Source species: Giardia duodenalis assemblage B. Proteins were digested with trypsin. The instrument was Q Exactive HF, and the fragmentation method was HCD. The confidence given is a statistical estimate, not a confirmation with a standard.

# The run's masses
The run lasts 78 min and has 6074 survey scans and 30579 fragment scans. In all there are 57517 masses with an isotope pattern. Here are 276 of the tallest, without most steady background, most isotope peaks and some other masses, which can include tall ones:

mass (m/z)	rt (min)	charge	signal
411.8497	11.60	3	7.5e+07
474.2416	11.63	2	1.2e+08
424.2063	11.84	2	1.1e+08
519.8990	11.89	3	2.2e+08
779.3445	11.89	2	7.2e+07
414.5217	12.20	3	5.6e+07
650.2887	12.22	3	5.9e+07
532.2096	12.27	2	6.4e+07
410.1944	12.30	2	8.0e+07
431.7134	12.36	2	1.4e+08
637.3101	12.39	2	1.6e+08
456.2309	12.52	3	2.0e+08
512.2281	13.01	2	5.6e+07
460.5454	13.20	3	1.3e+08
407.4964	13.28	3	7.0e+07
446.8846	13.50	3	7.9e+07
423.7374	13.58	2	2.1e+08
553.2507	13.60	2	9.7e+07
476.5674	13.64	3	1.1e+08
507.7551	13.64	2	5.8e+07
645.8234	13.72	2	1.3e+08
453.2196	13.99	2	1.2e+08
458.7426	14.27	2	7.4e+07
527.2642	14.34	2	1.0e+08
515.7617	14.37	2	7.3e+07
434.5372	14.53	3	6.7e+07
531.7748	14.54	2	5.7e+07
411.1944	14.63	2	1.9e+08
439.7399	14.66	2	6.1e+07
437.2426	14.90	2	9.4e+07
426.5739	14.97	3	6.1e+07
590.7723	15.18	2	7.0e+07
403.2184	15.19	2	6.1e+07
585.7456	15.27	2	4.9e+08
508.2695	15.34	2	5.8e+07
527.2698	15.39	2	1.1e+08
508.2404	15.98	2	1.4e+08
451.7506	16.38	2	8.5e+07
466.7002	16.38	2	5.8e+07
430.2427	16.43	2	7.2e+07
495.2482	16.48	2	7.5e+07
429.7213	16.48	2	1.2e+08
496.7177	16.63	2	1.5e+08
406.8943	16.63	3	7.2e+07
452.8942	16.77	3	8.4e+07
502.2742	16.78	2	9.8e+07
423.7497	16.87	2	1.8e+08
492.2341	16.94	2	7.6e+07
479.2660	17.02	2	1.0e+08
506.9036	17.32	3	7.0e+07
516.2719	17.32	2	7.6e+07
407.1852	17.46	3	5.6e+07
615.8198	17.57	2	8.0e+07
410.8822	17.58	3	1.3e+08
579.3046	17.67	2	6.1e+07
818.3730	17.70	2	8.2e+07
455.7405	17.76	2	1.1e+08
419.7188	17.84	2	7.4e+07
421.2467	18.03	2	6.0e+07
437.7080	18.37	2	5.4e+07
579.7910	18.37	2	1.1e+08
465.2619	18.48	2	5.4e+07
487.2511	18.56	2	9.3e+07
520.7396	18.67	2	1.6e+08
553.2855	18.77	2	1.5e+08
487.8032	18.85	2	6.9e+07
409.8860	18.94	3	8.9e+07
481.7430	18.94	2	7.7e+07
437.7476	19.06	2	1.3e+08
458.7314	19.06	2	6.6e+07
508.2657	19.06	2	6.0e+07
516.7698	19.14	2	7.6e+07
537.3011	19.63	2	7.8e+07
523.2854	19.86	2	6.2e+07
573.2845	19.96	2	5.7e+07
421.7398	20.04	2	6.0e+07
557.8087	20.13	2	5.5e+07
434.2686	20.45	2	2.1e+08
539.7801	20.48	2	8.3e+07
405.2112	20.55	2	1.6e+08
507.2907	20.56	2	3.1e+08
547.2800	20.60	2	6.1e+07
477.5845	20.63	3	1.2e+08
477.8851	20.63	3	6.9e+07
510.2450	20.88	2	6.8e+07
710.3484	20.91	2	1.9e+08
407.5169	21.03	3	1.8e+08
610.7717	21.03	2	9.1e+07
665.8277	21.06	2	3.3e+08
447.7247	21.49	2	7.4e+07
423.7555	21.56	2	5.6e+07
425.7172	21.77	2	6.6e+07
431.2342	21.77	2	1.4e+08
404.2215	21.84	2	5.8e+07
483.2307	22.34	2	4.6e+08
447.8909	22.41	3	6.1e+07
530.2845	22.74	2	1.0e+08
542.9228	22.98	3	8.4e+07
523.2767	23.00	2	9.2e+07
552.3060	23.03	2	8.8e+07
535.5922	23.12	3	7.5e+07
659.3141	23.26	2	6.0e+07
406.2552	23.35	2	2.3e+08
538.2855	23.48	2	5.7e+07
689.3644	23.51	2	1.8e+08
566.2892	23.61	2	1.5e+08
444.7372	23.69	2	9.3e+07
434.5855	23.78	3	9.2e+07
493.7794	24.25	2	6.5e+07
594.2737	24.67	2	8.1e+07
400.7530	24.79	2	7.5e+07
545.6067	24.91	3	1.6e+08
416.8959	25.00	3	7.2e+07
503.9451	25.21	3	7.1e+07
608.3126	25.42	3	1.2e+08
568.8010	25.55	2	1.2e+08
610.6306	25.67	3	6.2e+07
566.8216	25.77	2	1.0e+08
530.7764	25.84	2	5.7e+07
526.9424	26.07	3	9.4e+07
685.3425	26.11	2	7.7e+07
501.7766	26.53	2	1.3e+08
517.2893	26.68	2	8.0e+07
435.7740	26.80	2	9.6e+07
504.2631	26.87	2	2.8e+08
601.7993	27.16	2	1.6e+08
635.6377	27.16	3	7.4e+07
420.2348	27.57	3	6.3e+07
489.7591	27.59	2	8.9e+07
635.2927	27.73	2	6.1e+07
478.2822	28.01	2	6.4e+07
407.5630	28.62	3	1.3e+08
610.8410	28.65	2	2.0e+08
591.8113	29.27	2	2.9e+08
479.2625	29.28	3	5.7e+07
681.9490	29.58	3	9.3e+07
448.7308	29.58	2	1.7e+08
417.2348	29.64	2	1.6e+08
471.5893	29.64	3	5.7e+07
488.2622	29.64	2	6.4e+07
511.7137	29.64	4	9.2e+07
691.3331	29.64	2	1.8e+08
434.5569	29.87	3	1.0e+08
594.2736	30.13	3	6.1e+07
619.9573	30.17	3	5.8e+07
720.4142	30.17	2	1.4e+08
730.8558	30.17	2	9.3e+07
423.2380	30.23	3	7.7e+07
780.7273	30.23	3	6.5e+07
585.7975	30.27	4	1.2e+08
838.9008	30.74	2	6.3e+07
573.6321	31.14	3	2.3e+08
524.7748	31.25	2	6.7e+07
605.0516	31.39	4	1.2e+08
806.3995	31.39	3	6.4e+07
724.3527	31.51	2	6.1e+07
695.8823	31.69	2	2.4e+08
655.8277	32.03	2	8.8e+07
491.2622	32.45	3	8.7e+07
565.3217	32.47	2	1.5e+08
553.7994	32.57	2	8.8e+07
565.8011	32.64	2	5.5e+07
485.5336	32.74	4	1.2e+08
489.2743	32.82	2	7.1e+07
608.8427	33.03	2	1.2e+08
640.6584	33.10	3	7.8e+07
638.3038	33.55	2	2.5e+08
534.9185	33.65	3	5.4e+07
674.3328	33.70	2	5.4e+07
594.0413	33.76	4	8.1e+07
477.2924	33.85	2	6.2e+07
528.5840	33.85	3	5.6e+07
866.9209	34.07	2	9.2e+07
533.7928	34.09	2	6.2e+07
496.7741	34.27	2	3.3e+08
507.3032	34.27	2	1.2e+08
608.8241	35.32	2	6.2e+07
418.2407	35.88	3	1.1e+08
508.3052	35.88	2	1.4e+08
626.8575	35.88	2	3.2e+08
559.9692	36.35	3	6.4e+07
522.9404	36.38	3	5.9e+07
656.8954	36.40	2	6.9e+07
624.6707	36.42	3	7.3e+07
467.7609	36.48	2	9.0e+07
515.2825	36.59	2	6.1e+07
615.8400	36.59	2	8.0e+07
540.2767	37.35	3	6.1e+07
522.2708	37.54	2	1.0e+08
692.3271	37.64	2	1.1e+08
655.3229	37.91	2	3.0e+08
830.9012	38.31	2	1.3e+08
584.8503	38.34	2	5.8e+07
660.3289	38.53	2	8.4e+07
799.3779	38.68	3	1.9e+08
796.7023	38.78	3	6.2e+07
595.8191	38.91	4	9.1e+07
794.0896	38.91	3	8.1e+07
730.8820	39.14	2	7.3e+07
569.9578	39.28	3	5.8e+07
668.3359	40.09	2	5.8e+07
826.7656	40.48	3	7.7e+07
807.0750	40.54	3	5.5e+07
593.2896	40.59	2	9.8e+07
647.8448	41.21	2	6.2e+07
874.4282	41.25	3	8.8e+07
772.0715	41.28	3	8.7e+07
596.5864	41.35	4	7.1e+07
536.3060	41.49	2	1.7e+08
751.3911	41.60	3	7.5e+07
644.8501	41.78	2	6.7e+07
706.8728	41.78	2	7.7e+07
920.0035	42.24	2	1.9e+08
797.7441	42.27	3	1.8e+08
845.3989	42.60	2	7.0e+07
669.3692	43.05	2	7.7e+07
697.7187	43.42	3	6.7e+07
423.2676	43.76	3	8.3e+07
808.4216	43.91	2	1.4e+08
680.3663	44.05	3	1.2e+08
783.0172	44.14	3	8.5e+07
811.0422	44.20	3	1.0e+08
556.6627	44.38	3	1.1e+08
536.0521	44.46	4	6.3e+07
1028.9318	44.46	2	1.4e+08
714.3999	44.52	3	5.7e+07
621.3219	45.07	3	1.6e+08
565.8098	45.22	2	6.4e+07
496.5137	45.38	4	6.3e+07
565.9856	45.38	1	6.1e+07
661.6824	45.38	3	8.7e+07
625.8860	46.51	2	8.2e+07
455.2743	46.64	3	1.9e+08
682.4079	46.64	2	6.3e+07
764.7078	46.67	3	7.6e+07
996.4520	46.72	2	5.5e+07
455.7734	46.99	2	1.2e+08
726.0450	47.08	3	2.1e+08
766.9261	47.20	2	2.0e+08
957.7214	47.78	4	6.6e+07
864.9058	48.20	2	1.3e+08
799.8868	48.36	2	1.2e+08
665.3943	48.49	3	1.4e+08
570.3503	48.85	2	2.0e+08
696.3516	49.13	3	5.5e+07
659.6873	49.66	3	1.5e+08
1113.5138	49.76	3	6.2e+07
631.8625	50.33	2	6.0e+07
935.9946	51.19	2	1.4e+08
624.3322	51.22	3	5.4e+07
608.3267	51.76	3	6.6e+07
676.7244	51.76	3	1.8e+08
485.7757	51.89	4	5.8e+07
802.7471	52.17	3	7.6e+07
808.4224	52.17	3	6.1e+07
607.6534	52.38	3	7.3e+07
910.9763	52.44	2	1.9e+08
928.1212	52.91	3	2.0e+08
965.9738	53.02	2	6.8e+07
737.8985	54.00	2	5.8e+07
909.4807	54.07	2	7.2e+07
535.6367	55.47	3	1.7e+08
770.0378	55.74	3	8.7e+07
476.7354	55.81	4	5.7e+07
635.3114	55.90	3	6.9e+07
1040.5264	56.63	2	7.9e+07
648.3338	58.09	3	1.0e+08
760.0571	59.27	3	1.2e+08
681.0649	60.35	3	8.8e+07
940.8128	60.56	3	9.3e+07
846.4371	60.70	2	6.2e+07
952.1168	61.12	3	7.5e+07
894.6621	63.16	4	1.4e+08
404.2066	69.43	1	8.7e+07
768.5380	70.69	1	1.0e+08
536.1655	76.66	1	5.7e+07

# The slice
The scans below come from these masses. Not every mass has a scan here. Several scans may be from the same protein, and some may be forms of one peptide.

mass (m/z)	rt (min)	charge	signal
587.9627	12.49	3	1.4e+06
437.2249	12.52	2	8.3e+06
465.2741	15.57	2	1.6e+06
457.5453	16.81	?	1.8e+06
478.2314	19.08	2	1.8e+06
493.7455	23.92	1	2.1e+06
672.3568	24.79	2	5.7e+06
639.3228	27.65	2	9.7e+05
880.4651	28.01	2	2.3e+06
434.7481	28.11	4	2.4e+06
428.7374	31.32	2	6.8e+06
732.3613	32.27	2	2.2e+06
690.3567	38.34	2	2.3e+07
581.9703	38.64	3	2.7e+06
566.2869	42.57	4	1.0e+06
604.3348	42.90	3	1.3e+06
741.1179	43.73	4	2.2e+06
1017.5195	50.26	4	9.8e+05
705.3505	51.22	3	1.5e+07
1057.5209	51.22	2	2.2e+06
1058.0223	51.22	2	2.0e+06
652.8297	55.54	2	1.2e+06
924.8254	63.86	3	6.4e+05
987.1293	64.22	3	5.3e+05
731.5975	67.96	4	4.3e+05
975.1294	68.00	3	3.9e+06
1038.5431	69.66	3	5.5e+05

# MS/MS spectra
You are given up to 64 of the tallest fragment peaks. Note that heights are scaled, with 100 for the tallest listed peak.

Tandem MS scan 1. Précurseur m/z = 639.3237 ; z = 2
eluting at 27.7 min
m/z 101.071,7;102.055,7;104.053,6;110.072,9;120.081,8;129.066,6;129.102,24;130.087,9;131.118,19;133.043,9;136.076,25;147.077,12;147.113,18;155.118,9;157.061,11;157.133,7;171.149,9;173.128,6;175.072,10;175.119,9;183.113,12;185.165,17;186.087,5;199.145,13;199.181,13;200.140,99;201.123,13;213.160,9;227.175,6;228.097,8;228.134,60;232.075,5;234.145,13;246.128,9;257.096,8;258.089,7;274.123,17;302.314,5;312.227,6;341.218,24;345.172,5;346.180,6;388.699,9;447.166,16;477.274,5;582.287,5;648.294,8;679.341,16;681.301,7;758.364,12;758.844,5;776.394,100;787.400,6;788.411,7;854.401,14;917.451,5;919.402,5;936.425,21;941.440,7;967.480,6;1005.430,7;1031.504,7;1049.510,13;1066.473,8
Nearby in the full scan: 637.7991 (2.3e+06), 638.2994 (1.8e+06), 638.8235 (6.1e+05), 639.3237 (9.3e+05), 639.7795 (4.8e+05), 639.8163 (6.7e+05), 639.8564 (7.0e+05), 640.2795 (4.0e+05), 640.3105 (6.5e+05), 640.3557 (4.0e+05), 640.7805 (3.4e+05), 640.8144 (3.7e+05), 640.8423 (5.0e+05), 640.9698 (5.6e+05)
Candidates:
  NILC[+57.0215]PPGQSYK with an M+1 precursor, 0.99
Peaks accounted for: Imm-Q 101.07 | y1-H2O 129.10 | y1-NH3 130.09 | Imm-C(cam) 133.04 | Imm-Y 136.08 | y1 147.11 | int(GQ) 186.09 | int(IL-CO) 199.18 | a2 200.14 | int(IL) 227.18 | b2 228.13 | int(LC[+57.0215]-CO) 246.13 | int(C[+57.0215]P) 258.09 | int(LC[+57.0215]) 274.12 | b3 341.22 | y7++ 388.70 | y5 582.29 | y6 679.34 | y7 776.39 | y8-NH3 919.40 | y8 936.43 | y9-H2O 1031.50 | y9 1049.51

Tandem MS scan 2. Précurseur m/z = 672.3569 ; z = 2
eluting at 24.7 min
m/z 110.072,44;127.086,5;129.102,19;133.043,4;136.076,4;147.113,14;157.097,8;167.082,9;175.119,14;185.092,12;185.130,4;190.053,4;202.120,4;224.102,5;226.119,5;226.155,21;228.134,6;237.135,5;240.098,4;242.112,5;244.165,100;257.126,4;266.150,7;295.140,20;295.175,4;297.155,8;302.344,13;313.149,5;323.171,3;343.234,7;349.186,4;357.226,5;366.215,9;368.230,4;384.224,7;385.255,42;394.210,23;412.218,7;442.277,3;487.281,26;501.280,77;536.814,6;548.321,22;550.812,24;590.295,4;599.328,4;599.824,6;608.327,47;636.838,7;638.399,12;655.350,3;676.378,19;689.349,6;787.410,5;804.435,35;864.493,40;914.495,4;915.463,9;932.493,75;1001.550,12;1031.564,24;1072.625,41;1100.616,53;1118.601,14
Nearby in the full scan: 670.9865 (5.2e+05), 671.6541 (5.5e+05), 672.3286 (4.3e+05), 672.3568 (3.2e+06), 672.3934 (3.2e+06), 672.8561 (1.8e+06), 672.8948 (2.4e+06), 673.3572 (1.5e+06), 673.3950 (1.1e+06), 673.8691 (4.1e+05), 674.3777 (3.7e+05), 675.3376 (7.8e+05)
Candidates:
  AGPSVQQQYPIR, 0.99
From: Sec61 alpha subunit (QR46_4582, A0A132NMY8)
Peaks accounted for: Imm-Y 136.08 | y1 175.12 | int(GPS-H2O) 224.10 | b3 226.12 | int(GPS) 242.11 | b4-H2O 295.14 | b4 313.15 | y3-NH3 368.23 | a5 384.22 | y3 385.26 | b5-H2O 394.21 | b5 412.22 | y4 548.32 | y10-H2O++ 599.33 | y10-H2O++ isotope 599.82 | y10++ 608.33 | y11++ 636.84 | y5 676.38 | y6-NH3 787.41 | y6 804.44 | y7-NH3 915.46 | y7 932.49 | y8 1031.56 | y9 1118.60
Another precursor seems to contribute: SLRPALPEHVPK (2+), giving y1 147.11 | y2 244.17 | y3 343.23 | b3 357.23 | b6 638.40 | b8 864.49 | b9 1001.55 | b10 1100.62

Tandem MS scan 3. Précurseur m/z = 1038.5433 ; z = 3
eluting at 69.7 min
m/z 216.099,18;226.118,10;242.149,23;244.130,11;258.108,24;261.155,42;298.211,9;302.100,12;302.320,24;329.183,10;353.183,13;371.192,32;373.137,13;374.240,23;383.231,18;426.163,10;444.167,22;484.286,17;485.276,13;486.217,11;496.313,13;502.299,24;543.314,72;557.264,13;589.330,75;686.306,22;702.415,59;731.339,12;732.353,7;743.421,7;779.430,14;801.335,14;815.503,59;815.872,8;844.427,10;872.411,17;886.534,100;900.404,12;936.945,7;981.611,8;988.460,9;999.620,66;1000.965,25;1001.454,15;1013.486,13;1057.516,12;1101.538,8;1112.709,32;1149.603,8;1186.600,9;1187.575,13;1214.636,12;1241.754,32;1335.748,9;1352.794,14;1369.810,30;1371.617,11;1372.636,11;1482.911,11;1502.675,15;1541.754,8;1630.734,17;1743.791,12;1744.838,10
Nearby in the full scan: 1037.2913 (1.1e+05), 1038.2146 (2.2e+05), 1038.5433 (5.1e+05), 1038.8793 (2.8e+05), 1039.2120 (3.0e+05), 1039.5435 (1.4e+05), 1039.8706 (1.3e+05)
Candidates:
  ADEGALEDVLDKDMQIQELLAIISQLNK with an M+1 precursor, 0.99
Peaks accounted for: int(SQ) 216.10 | int(QI) 242.15 | y2-NH3 244.13 | int(QE) 258.11 | y2 261.16 | int(DEG) 302.10 | int(ISQ) 329.18 | int(IQE-H2O) 353.18 | int(IQE) 371.19 | b4 373.14 | y3 374.24 | b5-H2O 426.16 | b5 444.17 | y4-NH3 485.28 | y4 502.30 | b6 557.26 | y5 589.33 | b7 686.31 | y6 702.42 | b8 801.34 | y7 815.50 | b15++ 815.87 | b16++ 872.41 | y8 886.53 | b9 900.40 | y9-H2O 981.61 | y9 999.62 | b18++ 1000.97 | b10 1013.49 | b19++ 1057.52 | y10 1112.71 | y11 1241.75 | y12-NH3 1352.79 | y12 1369.81 | b13 1371.62 | y13 1482.91 | b14 1502.68 | b15 1630.73 | b16 1743.79

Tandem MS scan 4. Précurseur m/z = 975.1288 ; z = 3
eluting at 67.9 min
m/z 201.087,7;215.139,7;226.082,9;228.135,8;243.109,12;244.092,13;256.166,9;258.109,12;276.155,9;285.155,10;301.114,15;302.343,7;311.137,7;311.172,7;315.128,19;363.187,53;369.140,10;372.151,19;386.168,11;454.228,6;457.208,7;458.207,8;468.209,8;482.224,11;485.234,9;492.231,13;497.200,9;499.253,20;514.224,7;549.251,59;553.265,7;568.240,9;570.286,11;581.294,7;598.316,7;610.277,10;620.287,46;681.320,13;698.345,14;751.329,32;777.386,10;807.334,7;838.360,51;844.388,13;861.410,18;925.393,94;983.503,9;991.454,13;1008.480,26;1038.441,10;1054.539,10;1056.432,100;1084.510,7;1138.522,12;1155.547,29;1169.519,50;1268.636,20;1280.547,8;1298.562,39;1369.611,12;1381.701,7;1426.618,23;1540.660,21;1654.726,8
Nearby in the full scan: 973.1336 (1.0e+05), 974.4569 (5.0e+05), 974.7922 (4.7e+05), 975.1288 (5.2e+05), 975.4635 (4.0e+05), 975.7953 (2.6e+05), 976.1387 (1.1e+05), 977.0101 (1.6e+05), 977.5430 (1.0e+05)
Candidates:
  AIANEAGAYFFLLNGAEIMSSMAGESEK with an M+2 precursor, 0.90
  AIANEAGAYFFLLN[+0.9840]GAEIMSSMAGESEK with an M+1 precursor, 0.10
The 1 Da shift has two readings: isotope or deamidation.
Peaks accounted for, assuming the first: int(EA) 201.09 | int(NE-H2O) 226.08 | int(LN) 228.14 | int(NGA) 243.11 | int(NE) 244.09 | b3 256.17 | int(EAG) 258.11 | y2 276.16 | int(LNG) 285.16 | int(YF) 311.14 | int(ANE) 315.13 | y3 363.19 | int(NEAG) 372.15 | int(ANEA) 386.17 | int(YFF) 458.21 | b5-NH3 482.22 | y4 492.23 | b5 499.25 | y5 549.25 | b6-NH3 553.27 | b6 570.29 | b7-NH3 610.28 | y6 620.29 | b8-NH3 681.32 | b8 698.35 | y7 751.33 | y8 838.36 | b9-NH3 844.39 | b9 861.41 | y9 925.39 | b10-NH3 991.45 | b10 1008.48 | y10 1056.43 | b11-NH3 1138.52 | b11 1155.55 | y11 1169.52 | b12 1268.64 | y12-H2O 1280.55 | y12 1298.56 | y14 1426.62 | y15 1540.66

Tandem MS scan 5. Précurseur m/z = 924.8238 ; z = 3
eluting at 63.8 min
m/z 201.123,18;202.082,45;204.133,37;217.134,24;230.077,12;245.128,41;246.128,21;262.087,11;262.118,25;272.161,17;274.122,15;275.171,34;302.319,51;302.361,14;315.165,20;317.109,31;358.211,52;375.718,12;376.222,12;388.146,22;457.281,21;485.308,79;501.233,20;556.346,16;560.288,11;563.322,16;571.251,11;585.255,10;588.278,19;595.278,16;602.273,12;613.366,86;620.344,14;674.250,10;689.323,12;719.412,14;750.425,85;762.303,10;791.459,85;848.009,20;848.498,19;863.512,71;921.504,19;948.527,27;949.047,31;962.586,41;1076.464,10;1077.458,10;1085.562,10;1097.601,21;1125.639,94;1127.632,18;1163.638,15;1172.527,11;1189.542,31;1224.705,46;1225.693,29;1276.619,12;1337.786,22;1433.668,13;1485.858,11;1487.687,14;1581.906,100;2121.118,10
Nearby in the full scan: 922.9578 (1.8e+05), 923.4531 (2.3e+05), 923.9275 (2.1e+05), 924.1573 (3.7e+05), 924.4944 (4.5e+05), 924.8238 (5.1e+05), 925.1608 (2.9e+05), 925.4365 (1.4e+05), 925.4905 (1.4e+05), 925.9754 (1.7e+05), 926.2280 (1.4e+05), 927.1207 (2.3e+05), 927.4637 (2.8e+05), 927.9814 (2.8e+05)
Candidates:
  IASNDTC[+57.0215]LSNLPFLVYVIHGAPLAGK with an M+2 precursor, 0.98
Peaks accounted for: int(LS) 201.12 | int(SN) 202.08 | y2 204.13 | int(PF-CO) 217.13 | int(ND) 230.08 | int(PF) 245.13 | int(C[+57.0215]L-CO) 246.13 | int(TC[+57.0215]) 262.09 | b3 272.16 | int(C[+57.0215]L) 274.12 | y3 275.17 | int(LSN) 315.17 | int(SND) 317.11 | int(LPF) 358.21 | y8++ 375.72 | int(LVY) 376.22 | int(ASND) 388.15 | int(PFLV) 457.28 | y5 485.31 | b5 501.23 | y6 556.35 | y11++ 563.32 | b6-NH3 585.26 | b6 602.27 | y7 613.37 | int(PFLVY) 620.34 | int(PFLVYV) 719.41 | y8 750.43 | b7 762.30 | y15++ 791.46 | y16++ 848.01 | y9 863.51 | y18++ 948.53 | y10 962.59 | b10 1076.46 | y11 1125.64 | b11-NH3 1172.53 | b11 1189.54 | y12 1224.71 | y13 1337.79 | b13 1433.67 | y15 1581.91

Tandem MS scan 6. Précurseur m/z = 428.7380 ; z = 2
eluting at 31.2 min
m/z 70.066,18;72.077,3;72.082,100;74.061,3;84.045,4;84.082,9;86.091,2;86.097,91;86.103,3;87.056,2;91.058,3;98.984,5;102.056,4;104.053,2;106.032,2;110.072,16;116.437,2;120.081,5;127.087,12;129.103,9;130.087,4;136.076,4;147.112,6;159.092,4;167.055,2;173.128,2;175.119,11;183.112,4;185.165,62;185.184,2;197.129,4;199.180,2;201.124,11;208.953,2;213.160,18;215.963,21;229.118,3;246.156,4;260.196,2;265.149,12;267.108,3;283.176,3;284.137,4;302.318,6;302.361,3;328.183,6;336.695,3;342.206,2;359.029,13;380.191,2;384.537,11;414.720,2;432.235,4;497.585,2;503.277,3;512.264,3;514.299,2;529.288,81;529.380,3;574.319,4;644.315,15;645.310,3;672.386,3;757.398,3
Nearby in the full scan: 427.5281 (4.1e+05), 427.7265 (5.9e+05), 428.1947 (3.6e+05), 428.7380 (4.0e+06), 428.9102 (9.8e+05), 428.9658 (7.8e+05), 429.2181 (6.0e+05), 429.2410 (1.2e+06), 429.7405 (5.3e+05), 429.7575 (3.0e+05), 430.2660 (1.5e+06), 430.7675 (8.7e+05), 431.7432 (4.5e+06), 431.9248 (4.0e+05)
Candidates:
  VLDPWAR, 0.99
From: Sec61 alpha subunit (QR46_4582, A0A132NMY8)
Peaks accounted for: Imm-P 70.07 | Imm-V 72.08 | Imm-L/I 86.10 | Imm-W 159.09 | y1 175.12 | a2 185.17 | int(LD-CO) 201.12 | b2 213.16 | int(LD) 229.12 | y2 246.16 | y4++ 265.15 | b3 328.18 | y3 432.24 | y4-NH3 512.26 | y4 529.29 | y5 644.32 | y6 757.40

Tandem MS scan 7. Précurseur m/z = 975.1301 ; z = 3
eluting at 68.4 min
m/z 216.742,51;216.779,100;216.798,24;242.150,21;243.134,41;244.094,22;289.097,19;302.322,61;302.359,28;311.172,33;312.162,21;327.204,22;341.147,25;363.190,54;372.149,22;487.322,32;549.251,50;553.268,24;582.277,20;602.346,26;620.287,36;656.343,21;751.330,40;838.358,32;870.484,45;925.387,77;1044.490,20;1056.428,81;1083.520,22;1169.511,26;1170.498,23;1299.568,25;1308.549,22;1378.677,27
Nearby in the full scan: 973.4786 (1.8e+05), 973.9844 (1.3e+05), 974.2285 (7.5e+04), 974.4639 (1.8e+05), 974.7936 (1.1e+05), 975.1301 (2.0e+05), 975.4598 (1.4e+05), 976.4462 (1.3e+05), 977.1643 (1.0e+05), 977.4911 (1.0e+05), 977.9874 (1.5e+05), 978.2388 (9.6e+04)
Candidates:
  AIANEAGAYFFLLNGAEIMSSMAGESEK with an M+2 precursor, 0.80
  AIANEAGAYFFLLN[+0.9840]GAEIMSSMAGESEK with an M+1 precursor, 0.05
The 1 Da shift has two readings: isotope or deamidation.
Peaks accounted for, assuming the first: y3 363.19 | int(NEAG) 372.15 | y5 549.25 | b6-NH3 553.27 | y6 620.29 | y7 751.33 | y8 838.36 | y9 925.39 | y10 1056.43 | y11 1169.51

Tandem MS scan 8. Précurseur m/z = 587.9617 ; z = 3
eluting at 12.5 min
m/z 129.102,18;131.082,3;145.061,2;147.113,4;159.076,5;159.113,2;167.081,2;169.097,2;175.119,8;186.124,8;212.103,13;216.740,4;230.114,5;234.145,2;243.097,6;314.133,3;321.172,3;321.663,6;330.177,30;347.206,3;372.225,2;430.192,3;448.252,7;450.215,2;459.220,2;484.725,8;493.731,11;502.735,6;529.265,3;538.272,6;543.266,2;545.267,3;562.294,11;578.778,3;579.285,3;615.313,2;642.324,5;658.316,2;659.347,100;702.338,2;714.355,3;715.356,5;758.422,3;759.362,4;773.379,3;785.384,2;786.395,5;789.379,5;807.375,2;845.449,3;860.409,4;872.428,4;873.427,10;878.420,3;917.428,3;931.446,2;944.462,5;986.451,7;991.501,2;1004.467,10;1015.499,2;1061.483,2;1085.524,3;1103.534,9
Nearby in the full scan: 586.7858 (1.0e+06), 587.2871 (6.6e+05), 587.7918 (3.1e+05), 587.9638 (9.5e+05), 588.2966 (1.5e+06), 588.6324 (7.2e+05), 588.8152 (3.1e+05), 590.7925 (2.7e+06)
Candidates:
  GKEDKGSAGSSVPNTATR, 0.99
Peaks accounted for: int(SA-CO) 131.08 | int(GS) 145.06 | int(SA) 159.08 | b2-NH3 169.10 | y1 175.12 | b2 186.12 | int(PN) 212.10 | y6-H2O++ 321.17 | y6-NH3++ 321.66 | y6++ 330.18 | y3 347.21 | b4 430.19 | y4 448.25 | b10-H2O++ 450.22 | b10++ 459.22 | b11-H2O++ 493.73 | b11++ 502.74 | b12-H2O++ 543.27 | y5-NH3 545.27 | y5 562.29 | b6 615.31 | y6-NH3 642.32 | y6 659.35 | b7 702.34 | y15-H2O++ 715.36 | y7 758.42 | b8 773.38 | b17-H2O++ 785.38 | y8 845.45 | b10 917.43 | b11-H2O 986.45 | b11 1004.47 | b12-H2O 1085.52 | b12 1103.53

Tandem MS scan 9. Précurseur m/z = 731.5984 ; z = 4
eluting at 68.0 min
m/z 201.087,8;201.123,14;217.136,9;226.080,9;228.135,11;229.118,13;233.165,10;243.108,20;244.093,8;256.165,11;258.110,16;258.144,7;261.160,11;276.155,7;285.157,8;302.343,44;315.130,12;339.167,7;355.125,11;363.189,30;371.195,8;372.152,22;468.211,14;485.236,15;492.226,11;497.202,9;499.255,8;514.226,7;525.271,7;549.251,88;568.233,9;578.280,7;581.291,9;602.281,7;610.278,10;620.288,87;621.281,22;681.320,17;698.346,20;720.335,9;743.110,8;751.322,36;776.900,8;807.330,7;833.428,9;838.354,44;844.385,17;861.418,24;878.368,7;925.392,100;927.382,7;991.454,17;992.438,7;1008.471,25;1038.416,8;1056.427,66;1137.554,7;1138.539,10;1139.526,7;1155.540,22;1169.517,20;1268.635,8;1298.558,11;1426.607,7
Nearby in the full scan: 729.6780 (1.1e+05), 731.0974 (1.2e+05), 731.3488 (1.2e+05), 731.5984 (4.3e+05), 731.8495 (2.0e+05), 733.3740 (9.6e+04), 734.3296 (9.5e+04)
Candidates:
  AIANEAGAYFFLLNGAEIMSSMAGESEK with an M+2 precursor, 0.85
  AIANEAGAYFFLLN[+0.9840]GAEIMSSMAGESEK with an M+1 precursor, 0.10
The 1 Da shift has two readings: isotope or deamidation.
Peaks accounted for, assuming the first: int(EA) 201.09 | int(NE-H2O) 226.08 | int(LN) 228.14 | int(FL-CO) 233.17 | int(NGA) 243.11 | int(NE) 244.09 | b3 256.17 | int(EAG) 258.11 | y2-H2O 258.14 | int(FL) 261.16 | y2 276.16 | int(LNG) 285.16 | int(ANE) 315.13 | y3 363.19 | int(GAEI) 371.20 | int(NEAG) 372.15 | y4 492.23 | b5 499.26 | y5 549.25 | y6-H2O 602.28 | b7-NH3 610.28 | y6 620.29 | b8-NH3 681.32 | b8 698.35 | y7 751.32 | y8 838.35 | b9-NH3 844.39 | b9 861.42 | y9 925.39 | b10-NH3 991.45 | b10 1008.47 | y10-H2O 1038.42 | y10 1056.43 | b11-H2O 1137.55 | b11-NH3 1138.54 | y21-NH3++ 1139.53 | b11 1155.54 | y11 1169.52 | b12 1268.64 | y12 1298.56 | y14 1426.61

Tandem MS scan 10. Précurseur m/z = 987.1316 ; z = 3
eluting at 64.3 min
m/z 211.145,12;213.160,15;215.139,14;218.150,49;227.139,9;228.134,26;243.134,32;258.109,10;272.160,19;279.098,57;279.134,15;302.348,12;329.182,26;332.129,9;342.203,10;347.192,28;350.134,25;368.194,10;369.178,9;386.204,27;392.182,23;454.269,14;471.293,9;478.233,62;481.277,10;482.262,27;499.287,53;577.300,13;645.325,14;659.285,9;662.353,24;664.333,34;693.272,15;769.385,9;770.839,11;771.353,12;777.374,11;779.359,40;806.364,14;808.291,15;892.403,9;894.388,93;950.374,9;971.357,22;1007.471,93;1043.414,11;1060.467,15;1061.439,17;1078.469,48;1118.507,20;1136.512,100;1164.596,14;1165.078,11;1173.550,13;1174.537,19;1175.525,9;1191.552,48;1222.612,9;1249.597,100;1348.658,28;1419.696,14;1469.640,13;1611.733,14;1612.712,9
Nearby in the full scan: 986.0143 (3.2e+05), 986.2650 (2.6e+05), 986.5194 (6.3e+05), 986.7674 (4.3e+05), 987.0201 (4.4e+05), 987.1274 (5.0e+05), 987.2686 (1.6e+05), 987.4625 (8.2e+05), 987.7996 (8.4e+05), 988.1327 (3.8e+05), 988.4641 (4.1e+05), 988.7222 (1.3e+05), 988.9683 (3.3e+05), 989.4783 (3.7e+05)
Candidates:
  SALNLYDDGEIYDAAVLEIDDSVMEAK, 0.99
Peaks accounted for: int(VL) 213.16 | int(EI-CO) 215.14 | y2 218.15 | int(LN) 228.13 | int(EI) 243.13 | int(DAA) 258.11 | b3 272.16 | int(YD) 279.10 | y3-H2O 329.18 | int(MEA) 332.13 | int(VLE) 342.20 | y3 347.19 | int(YDA) 350.13 | b4-H2O 368.19 | b4-NH3 369.18 | b4 386.20 | int(LYD) 392.18 | a5 471.29 | y4 478.23 | b5-H2O 481.28 | b5-NH3 482.26 | b5 499.29 | y5 577.30 | b6-NH3 645.33 | b6 662.35 | y6 664.33 | b7 777.37 | y7 779.36 | b8 892.40 | y8 894.39 | y9 1007.47 | b10-NH3 1061.44 | b10 1078.47 | y10-H2O 1118.51 | y10 1136.51 | b11-H2O 1173.55 | b11 1191.55 | y11 1249.60 | y12 1348.66 | y13 1419.70 | b13 1469.64

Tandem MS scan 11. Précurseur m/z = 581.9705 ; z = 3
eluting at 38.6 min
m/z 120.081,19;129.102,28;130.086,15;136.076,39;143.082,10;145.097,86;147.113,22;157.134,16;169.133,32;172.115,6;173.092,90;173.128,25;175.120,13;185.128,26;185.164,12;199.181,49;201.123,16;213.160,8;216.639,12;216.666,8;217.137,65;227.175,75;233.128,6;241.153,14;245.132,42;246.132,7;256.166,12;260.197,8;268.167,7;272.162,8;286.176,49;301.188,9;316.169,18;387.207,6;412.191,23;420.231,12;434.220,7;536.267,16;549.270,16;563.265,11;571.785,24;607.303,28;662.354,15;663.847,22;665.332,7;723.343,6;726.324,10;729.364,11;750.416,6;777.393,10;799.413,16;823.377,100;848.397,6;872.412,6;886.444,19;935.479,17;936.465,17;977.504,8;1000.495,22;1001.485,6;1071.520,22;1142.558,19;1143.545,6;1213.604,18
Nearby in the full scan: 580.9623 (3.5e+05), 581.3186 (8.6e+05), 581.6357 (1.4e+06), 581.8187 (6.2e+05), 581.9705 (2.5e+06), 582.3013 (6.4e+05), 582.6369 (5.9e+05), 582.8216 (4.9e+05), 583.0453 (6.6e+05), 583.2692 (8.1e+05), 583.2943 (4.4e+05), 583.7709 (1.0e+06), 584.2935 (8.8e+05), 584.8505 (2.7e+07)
Candidates:
  TALMLAAANSHLEC[+57.0215]IK with an M+1 precursor, 0.99
Peaks accounted for: y1-H2O 129.10 | y1-NH3 130.09 | int(AA) 143.08 | a2 145.10 | y1 147.11 | int(AL-CO) 157.13 | b2 173.09 | int(AL) 185.13 | int(LM-CO) 217.14 | int(LM) 245.13 | int(LAA) 256.17 | y2 260.20 | b3-H2O 268.17 | b3 286.18 | int(ALM) 316.17 | int(MLAA) 387.21 | y3 420.23 | y9++ 536.27 | y4 549.27 | y10++ 571.79 | y11++ 607.30 | y5 662.35 | y12++ 663.85 | y13++ 729.36 | y14-NH3++ 777.39 | y6 799.41 | y7 886.44 | y8 1000.50 | y9 1071.52 | y10 1142.56 | y11 1213.60

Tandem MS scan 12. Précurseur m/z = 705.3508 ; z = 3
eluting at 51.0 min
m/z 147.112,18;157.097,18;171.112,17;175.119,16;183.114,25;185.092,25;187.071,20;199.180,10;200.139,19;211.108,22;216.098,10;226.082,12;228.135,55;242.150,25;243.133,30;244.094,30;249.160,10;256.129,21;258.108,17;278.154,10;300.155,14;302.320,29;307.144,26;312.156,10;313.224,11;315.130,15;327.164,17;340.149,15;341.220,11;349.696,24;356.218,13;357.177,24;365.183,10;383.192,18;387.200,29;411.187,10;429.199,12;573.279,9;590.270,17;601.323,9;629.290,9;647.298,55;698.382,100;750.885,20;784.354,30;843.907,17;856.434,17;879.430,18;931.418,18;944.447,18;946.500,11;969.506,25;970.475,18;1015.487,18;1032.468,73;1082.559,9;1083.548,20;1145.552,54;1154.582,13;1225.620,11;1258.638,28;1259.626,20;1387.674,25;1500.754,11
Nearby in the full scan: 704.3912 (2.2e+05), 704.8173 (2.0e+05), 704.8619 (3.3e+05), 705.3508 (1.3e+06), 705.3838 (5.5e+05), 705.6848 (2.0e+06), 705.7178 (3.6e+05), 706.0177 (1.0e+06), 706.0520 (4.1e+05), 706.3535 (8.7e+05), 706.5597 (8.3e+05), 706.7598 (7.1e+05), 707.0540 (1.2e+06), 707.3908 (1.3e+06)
Candidates:
  INEAGELELITFHGPWC[+57.0215]K, 0.99
Peaks accounted for: y1 147.11 | int(GE) 187.07 | a2 200.14 | b2-NH3 211.11 | int(NE-CO) 216.10 | int(NE-H2O) 226.08 | b2 228.14 | int(EL) 243.13 | int(NE) 244.09 | int(EAG) 258.11 | int(GEL) 300.16 | y2 307.14 | int(NEA) 315.13 | b3-NH3 340.15 | int(LEL) 356.22 | b3 357.18 | b4-NH3 411.19 | int(GELE) 429.20 | y9++ 573.28 | y4 590.27 | y5 647.30 | y12++ 750.89 | y6 784.35 | y14++ 843.91 | y15++ 879.43 | y7 931.42 | b9 969.51 | y8 1032.47 | b10 1082.56 | y9 1145.55 | y10 1258.64 | y11 1387.67 | y12 1500.75

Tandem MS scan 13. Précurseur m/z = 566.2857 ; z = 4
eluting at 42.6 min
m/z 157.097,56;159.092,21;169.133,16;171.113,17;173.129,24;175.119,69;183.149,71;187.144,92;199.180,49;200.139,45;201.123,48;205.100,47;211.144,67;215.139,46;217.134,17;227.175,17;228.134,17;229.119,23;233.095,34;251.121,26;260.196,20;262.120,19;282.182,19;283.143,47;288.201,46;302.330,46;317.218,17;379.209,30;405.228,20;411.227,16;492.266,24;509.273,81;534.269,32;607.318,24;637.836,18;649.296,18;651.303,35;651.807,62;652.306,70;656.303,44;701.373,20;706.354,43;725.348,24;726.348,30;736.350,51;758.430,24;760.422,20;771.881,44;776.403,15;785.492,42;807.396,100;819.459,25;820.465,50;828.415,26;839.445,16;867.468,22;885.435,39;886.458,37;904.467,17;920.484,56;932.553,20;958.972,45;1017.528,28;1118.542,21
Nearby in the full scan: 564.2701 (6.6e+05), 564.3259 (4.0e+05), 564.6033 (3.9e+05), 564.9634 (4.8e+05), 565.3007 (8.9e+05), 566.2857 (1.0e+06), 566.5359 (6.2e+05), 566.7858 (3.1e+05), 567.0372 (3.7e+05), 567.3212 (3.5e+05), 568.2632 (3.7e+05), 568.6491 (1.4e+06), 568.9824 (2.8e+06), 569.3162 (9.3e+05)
Candidates:
  ITMFNLMHRPGITTDEVMR, 0.99
Peaks accounted for: y1 175.12 | a2 187.14 | b2 215.14 | y3 405.23 | y4 534.27 | y11++ 637.84 | y5 649.30 | y12++ 706.35 | y13++ 771.88 | y14++ 828.42 | y15++ 885.44 | y16++ 958.97 | y10 1118.54

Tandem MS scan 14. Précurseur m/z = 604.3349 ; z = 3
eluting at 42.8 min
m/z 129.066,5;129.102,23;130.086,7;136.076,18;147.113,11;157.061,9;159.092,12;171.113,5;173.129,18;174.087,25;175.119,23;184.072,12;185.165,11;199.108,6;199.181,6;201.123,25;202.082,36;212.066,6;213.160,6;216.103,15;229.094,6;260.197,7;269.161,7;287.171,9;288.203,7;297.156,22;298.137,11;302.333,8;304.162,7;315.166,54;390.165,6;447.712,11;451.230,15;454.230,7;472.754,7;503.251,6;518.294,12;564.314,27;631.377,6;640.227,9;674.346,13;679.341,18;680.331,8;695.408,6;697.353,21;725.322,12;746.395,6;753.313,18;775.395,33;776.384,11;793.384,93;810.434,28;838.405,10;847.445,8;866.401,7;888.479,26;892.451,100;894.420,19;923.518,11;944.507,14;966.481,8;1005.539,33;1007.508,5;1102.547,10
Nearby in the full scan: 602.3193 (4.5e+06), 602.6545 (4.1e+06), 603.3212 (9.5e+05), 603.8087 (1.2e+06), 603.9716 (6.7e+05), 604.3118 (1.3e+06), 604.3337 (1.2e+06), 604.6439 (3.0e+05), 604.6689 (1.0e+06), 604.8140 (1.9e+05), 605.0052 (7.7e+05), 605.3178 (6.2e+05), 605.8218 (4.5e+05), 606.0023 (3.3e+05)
Candidates:
  DLKPENLLLTANNDIK, 0.90
Peaks accounted for: y1-H2O 129.10 | y1-NH3 130.09 | y1 147.11 | a2 201.12 | y2 260.20 | y6 674.35 | b6-H2O 679.34 | b6-NH3 680.33 | b6 697.35 | y7 775.40 | b7 810.43 | y8 888.48 | b8 923.52

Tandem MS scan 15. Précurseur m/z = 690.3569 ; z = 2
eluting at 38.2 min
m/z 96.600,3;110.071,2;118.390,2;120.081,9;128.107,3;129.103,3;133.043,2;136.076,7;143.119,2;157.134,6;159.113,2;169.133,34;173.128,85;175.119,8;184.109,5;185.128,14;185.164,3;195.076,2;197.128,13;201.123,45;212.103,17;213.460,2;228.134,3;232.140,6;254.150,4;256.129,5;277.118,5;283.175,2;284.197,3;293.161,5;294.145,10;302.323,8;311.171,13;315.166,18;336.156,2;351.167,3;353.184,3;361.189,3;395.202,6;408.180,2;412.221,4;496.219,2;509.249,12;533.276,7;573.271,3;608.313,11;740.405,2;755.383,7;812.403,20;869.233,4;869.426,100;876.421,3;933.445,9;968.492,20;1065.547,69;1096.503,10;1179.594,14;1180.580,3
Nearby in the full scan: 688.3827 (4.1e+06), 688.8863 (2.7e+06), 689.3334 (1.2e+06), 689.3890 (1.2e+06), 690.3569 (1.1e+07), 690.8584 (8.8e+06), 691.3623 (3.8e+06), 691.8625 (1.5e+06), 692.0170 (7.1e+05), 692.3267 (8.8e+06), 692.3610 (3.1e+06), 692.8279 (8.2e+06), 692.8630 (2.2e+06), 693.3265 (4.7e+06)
Candidates:
  SINPVGGFVNYGR, 0.99
Peaks accounted for: Imm-F 120.08 | Imm-Y 136.08 | int(PV-CO) 169.13 | a2 173.13 | y1 175.12 | int(NP-CO) 184.11 | int(PV) 197.13 | b2 201.12 | int(NP) 212.10 | int(IN) 228.13 | y2 232.14 | int(PVG) 254.15 | int(NPV) 311.17 | b3 315.17 | int(FVN) 361.19 | y3 395.20 | b4 412.22 | y4 509.25 | y10++ 533.28 | y5 608.31 | y6 755.38 | y7 812.40 | y8 869.43 | y9 968.49 | y10 1065.55 | y11 1179.59

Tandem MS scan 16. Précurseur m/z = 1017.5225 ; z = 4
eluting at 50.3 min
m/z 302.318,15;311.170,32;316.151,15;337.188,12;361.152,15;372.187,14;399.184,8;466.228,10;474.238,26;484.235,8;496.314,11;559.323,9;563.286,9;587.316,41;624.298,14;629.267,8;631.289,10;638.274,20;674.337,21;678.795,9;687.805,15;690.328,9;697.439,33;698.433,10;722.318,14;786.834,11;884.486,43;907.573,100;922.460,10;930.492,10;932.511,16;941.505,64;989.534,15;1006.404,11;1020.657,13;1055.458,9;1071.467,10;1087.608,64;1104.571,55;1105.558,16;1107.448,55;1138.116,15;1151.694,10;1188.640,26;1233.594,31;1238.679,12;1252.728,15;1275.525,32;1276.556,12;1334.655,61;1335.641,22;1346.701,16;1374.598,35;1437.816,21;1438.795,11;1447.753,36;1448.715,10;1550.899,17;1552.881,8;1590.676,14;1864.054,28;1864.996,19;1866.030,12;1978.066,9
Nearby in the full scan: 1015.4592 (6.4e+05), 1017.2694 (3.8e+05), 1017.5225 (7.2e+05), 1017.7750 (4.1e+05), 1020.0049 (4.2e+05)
Candidates: unknown

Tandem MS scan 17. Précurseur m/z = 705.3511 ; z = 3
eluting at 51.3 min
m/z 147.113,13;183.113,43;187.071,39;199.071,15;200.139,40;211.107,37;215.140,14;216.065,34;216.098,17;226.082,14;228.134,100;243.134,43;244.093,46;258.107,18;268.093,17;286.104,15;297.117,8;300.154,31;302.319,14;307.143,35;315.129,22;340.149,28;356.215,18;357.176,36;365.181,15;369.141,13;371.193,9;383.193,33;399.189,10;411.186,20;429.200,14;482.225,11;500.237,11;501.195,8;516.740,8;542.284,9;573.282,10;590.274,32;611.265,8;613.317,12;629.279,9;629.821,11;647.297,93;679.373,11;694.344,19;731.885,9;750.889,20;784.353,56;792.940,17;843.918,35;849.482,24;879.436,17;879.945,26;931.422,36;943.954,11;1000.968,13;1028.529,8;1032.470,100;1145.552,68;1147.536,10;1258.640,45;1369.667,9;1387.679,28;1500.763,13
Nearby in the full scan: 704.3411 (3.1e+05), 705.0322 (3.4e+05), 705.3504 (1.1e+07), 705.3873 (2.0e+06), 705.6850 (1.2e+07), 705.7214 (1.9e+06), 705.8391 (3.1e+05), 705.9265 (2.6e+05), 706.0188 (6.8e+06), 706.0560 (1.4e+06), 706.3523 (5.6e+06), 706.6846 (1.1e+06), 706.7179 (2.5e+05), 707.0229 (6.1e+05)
Same precursor as scan 12 and at about the same time. The peaks in common include scan 12's y9, y9++, y10, y11, y12, y12++, y14++ and y15++.
Candidates:
  INEAGELELITFHGPWC[+57.0215]K, 0.99
Peaks accounted for: y1 147.11 | int(GE) 187.07 | a2 200.14 | b2-NH3 211.11 | int(IT) 215.14 | int(NE-CO) 216.10 | int(NE-H2O) 226.08 | b2 228.13 | int(EL) 243.13 | int(NE) 244.09 | int(EAG) 258.11 | int(NEA-H2O) 297.12 | int(GEL) 300.15 | y2 307.14 | int(NEA) 315.13 | b3-NH3 340.15 | int(LEL) 356.22 | b3 357.18 | int(AGEL) 371.19 | b4-NH3 411.19 | int(GELE) 429.20 | y8++ 516.74 | y9++ 573.28 | y4 590.27 | y10++ 629.82 | y5 647.30 | y11++ 694.34 | y12++ 750.89 | y6 784.35 | y14++ 843.92 | y15++ 879.44 | y15++ isotope 879.95 | y7 931.42 | y16++ 943.95 | y17++ 1000.97 | y8 1032.47 | y9 1145.55 | y10 1258.64 | y11-H2O 1369.67 | y11 1387.68 | y12 1500.76

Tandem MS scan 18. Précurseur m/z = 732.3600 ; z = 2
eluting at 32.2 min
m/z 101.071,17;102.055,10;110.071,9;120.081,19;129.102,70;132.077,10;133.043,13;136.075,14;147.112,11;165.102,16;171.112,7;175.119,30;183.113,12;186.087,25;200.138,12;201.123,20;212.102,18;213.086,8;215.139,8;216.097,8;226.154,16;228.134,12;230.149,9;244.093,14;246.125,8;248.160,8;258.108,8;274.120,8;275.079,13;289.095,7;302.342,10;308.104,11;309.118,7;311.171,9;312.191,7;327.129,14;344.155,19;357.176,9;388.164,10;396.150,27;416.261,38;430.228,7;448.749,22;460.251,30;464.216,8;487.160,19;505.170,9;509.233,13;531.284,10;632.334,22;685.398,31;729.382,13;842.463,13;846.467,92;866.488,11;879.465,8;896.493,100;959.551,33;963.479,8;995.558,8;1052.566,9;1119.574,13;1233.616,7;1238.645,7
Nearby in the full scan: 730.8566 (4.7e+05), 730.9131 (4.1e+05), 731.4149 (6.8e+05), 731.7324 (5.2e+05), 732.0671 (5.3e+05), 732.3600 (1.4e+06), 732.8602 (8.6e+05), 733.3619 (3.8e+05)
Candidates:
  ETNC[+57.0215]LITTDGLAR, 0.99
Peaks accounted for: a1 102.06 | Imm-C(cam) 133.04 | y1 175.12 | b2-H2O 213.09 | b3-H2O 327.13 | int(DGLA) 357.18 | int(NC[+57.0215]L) 388.16 | y4 416.26 | b4-H2O 487.16 | b4 505.17 | y5 531.28 | y6 632.33 | y8 846.47 | y9 959.55 | y10 1119.57 | y11 1233.62

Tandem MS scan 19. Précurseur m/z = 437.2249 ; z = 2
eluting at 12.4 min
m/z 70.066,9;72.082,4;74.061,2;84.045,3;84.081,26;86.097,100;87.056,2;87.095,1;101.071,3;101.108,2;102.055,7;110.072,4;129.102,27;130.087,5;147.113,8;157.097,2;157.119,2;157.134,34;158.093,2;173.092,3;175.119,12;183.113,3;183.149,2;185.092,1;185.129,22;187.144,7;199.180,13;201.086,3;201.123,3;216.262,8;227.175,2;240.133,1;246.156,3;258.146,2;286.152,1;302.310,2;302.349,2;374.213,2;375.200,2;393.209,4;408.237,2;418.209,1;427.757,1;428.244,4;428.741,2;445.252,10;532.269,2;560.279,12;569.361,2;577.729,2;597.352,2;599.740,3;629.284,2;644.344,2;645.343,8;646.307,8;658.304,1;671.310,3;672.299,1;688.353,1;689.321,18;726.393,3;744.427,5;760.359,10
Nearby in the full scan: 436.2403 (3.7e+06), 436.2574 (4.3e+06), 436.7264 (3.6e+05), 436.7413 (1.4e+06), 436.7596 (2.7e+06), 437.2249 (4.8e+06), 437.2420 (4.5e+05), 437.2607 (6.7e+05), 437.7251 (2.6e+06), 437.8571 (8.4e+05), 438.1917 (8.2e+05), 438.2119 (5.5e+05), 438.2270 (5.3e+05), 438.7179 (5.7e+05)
Candidates:
  LAEDAQAR, 0.95
Peaks accounted for: Imm-E-H2O 84.05 | Imm-L/I 86.10 | Imm-Q 101.07 | Imm-E 102.06 | a2 157.13 | y1-NH3 158.09 | int(AE-CO) 173.09 | y1 175.12 | b2 185.13 | int(AE) 201.09 | y2 246.16 | y3 374.21 | y4 445.25 | y5 560.28 | y6-H2O 671.31 | y6-NH3 672.30 | y6 689.32 | y7 760.36

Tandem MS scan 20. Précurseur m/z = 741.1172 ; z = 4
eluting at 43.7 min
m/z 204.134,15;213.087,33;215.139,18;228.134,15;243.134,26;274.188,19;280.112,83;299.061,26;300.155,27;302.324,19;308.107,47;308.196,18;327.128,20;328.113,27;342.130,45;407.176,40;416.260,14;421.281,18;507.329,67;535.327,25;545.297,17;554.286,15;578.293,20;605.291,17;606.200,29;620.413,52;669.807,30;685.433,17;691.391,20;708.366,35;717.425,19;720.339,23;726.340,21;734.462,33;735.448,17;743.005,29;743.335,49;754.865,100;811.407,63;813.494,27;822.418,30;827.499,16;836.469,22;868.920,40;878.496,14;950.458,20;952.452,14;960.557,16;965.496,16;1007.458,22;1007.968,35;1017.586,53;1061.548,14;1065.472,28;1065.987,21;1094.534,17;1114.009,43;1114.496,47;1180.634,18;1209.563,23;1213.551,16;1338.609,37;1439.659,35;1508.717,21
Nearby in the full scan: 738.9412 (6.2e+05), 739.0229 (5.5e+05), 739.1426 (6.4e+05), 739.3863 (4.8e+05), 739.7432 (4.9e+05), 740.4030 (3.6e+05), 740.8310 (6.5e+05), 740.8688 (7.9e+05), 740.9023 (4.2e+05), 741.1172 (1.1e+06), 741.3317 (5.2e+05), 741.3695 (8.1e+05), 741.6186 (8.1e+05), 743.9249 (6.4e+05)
Candidates:
  KAPPLINPDDYDLGIEDEEKYEQLR with an M+1 precursor, 0.90
Peaks accounted for: int(PD) 213.09 | int(IE-CO) 215.14 | int(IN) 228.13 | int(IE) 243.13 | int(GIE) 300.16 | int(PPL) 308.20 | int(NPD) 327.13 | int(PDD) 328.11 | y3 416.26 | int(PPLI) 421.28 | b5 507.33 | int(PPLIN) 535.33 | y4 545.30 | y9++ 605.29 | int(PDDYD) 606.20 | b6 620.41 | y10++ 669.81 | y5 708.37 | b7-NH3 717.43 | y11++ 726.34 | b7 734.46 | y18+++ 743.01 | y18+++ isotope 743.34 | y12++ 754.87 | y13++ 811.41 | b8-H2O 813.49 | y6 836.47 | y14++ 868.92 | y15++ 950.46 | y7 965.50 | y16++ 1007.97 | b10 1061.55 | y17++ 1065.47 | y8 1094.53 | y18++ 1114.01 | y9 1209.56 | y10 1338.61 | y12 1508.72

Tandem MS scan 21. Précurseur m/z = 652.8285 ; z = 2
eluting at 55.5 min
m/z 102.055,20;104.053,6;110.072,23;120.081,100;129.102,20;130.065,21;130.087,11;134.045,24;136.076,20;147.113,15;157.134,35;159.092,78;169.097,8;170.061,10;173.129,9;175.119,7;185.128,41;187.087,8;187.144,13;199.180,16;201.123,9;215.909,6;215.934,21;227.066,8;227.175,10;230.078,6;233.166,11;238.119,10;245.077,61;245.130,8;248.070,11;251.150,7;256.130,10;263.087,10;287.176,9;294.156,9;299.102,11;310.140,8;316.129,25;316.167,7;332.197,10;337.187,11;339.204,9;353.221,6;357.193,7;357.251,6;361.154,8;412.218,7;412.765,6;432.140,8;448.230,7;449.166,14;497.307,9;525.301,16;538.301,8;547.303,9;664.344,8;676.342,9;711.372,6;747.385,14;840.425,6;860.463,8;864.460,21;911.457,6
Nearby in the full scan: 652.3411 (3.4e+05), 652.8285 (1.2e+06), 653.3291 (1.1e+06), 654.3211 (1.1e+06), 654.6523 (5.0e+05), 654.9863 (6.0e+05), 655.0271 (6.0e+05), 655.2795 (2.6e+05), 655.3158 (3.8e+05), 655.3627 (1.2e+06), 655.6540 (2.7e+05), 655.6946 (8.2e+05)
Candidates:
  ALFPASVGLWED, 0.90
Peaks accounted for: Imm-E 102.06 | Imm-F 120.08 | y1 134.05 | a2 157.13 | Imm-W 159.09 | b2 185.13 | int(PAS-H2O) 238.12 | y2-H2O 245.08 | int(PAS) 256.13 | y2 263.09 | int(FPA) 316.17 | b3 332.20 | int(GLW) 357.19 | int(PASVG) 412.22 | y3 449.17 | int(PASVGL) 525.30

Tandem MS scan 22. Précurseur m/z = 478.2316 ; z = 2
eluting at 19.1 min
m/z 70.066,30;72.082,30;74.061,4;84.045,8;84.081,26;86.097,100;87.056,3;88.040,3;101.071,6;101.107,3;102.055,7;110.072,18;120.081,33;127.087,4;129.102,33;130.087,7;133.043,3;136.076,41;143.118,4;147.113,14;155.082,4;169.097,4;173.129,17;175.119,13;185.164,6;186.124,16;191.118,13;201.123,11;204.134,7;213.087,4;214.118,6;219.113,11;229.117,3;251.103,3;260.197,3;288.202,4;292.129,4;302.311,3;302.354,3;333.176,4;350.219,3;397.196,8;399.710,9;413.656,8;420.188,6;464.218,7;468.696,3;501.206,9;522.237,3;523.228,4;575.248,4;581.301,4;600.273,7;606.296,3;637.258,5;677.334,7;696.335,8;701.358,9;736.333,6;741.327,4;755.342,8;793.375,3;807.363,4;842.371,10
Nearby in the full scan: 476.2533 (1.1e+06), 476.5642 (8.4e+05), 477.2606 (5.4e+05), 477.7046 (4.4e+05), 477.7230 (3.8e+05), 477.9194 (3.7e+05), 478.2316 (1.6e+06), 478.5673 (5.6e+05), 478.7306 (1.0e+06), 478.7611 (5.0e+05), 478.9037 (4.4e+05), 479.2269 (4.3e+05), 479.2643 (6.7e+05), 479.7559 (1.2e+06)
Candidates:
  ISYQMEGK, 0.99
Peaks accounted for: Imm-E-H2O 84.05 | Imm-K-NH3 84.08 | Imm-L/I 86.10 | Imm-Q 101.07 | Imm-K 101.11 | Imm-E 102.06 | y1-H2O 129.10 | y1-NH3 130.09 | Imm-Y 136.08 | y1 147.11 | a2 173.13 | y2-H2O 186.12 | b2 201.12 | y2 204.13 | y3 333.18 | y4 464.22 | y5-NH3 575.25 | y6 755.34 | y7 842.37

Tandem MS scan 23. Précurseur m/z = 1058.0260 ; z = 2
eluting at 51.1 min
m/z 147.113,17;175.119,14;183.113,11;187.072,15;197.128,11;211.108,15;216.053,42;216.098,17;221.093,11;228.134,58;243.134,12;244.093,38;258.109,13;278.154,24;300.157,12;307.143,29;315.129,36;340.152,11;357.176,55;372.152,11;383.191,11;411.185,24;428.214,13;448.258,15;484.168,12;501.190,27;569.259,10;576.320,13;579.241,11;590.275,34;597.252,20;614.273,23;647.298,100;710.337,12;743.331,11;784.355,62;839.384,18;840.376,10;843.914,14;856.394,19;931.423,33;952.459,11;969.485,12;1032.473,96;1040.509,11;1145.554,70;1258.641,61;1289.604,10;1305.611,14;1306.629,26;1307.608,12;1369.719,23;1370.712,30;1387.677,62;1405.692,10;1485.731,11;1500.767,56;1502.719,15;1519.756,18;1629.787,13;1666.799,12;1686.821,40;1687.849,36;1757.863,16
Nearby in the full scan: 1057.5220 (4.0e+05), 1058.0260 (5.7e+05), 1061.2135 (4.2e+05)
Candidates:
  INEAGELELITFHGPWC[+57.0215]K with an M+1 precursor, 0.99
Peaks accounted for: y1 147.11 | int(GE) 187.07 | b2-NH3 211.11 | int(NE-CO) 216.10 | b2 228.13 | int(EL) 243.13 | int(NE) 244.09 | int(EAG) 258.11 | int(GEL) 300.16 | y2 307.14 | int(NEA) 315.13 | b3-NH3 340.15 | b3 357.18 | int(NEAG) 372.15 | b4-NH3 411.19 | b4 428.21 | int(GPWC[+57.0215]) 501.19 | y4 590.28 | b6-NH3 597.25 | b6 614.27 | y5 647.30 | b7-NH3 710.34 | y6 784.36 | b8-NH3 839.38 | y14++ 843.91 | b8 856.39 | y7 931.42 | b9-NH3 952.46 | b9 969.49 | y8 1032.47 | y9 1145.55 | y10 1258.64 | y11 1387.68 | y12 1500.77 | y14 1686.82 | y15 1757.86

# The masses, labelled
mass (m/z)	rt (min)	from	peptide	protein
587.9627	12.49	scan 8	GKEDKGSAGSSVPNTATR	-
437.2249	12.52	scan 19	LAEDAQAR	-
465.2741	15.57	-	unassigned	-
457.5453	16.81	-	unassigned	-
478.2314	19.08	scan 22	ISYQMEGK	-
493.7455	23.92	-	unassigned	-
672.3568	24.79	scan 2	AGPSVQQQYPIR	Sec61 alpha subunit (A0A132NMY8)
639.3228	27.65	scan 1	NILC[+57.0215]PPGQSYK with an M+1 precursor	-
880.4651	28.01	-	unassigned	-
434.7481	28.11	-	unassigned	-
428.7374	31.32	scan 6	VLDPWAR	Sec61 alpha subunit (A0A132NMY8)
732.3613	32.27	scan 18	ETNC[+57.0215]LITTDGLAR	-
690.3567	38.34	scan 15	SINPVGGFVNYGR	-
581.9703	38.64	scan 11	TALMLAAANSHLEC[+57.0215]IK with an M+1 precursor	-
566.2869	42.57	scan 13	ITMFNLMHRPGITTDEVMR	-
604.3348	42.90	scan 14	DLKPENLLLTANNDIK	-
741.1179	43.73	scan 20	KAPPLINPDDYDLGIEDEEKYEQLR with an M+1 precursor	-
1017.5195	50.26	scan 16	unassigned	-
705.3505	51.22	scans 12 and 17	INEAGELELITFHGPWC[+57.0215]K	-
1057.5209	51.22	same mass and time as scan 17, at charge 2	INEAGELELITFHGPWC[+57.0215]K	-
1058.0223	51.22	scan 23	INEAGELELITFHGPWC[+57.0215]K with an M+1 precursor	-
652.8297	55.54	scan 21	ALFPASVGLWED	-
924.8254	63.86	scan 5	IASNDTC[+57.0215]LSNLPFLVYVIHGAPLAGK with an M+2 precursor	-
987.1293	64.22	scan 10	SALNLYDDGEIYDAAVLEIDDSVMEAK	-
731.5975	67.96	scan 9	AIANEAGAYFFLLNGAEIMSSMAGESEK with an M+2 precursor	-
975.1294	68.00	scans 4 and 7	AIANEAGAYFFLLNGAEIMSSMAGESEK with an M+2 precursor	-
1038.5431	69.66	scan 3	ADEGALEDVLDKDMQIQELLAIISQLNK with an M+1 precursor	-

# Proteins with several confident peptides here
- Scans 2 and 6: 2 peptides of Sec61 alpha subunit (QR46_4582, A0A132NMY8). These scans cover residues 28-34 and 293-304 of its 492 residues.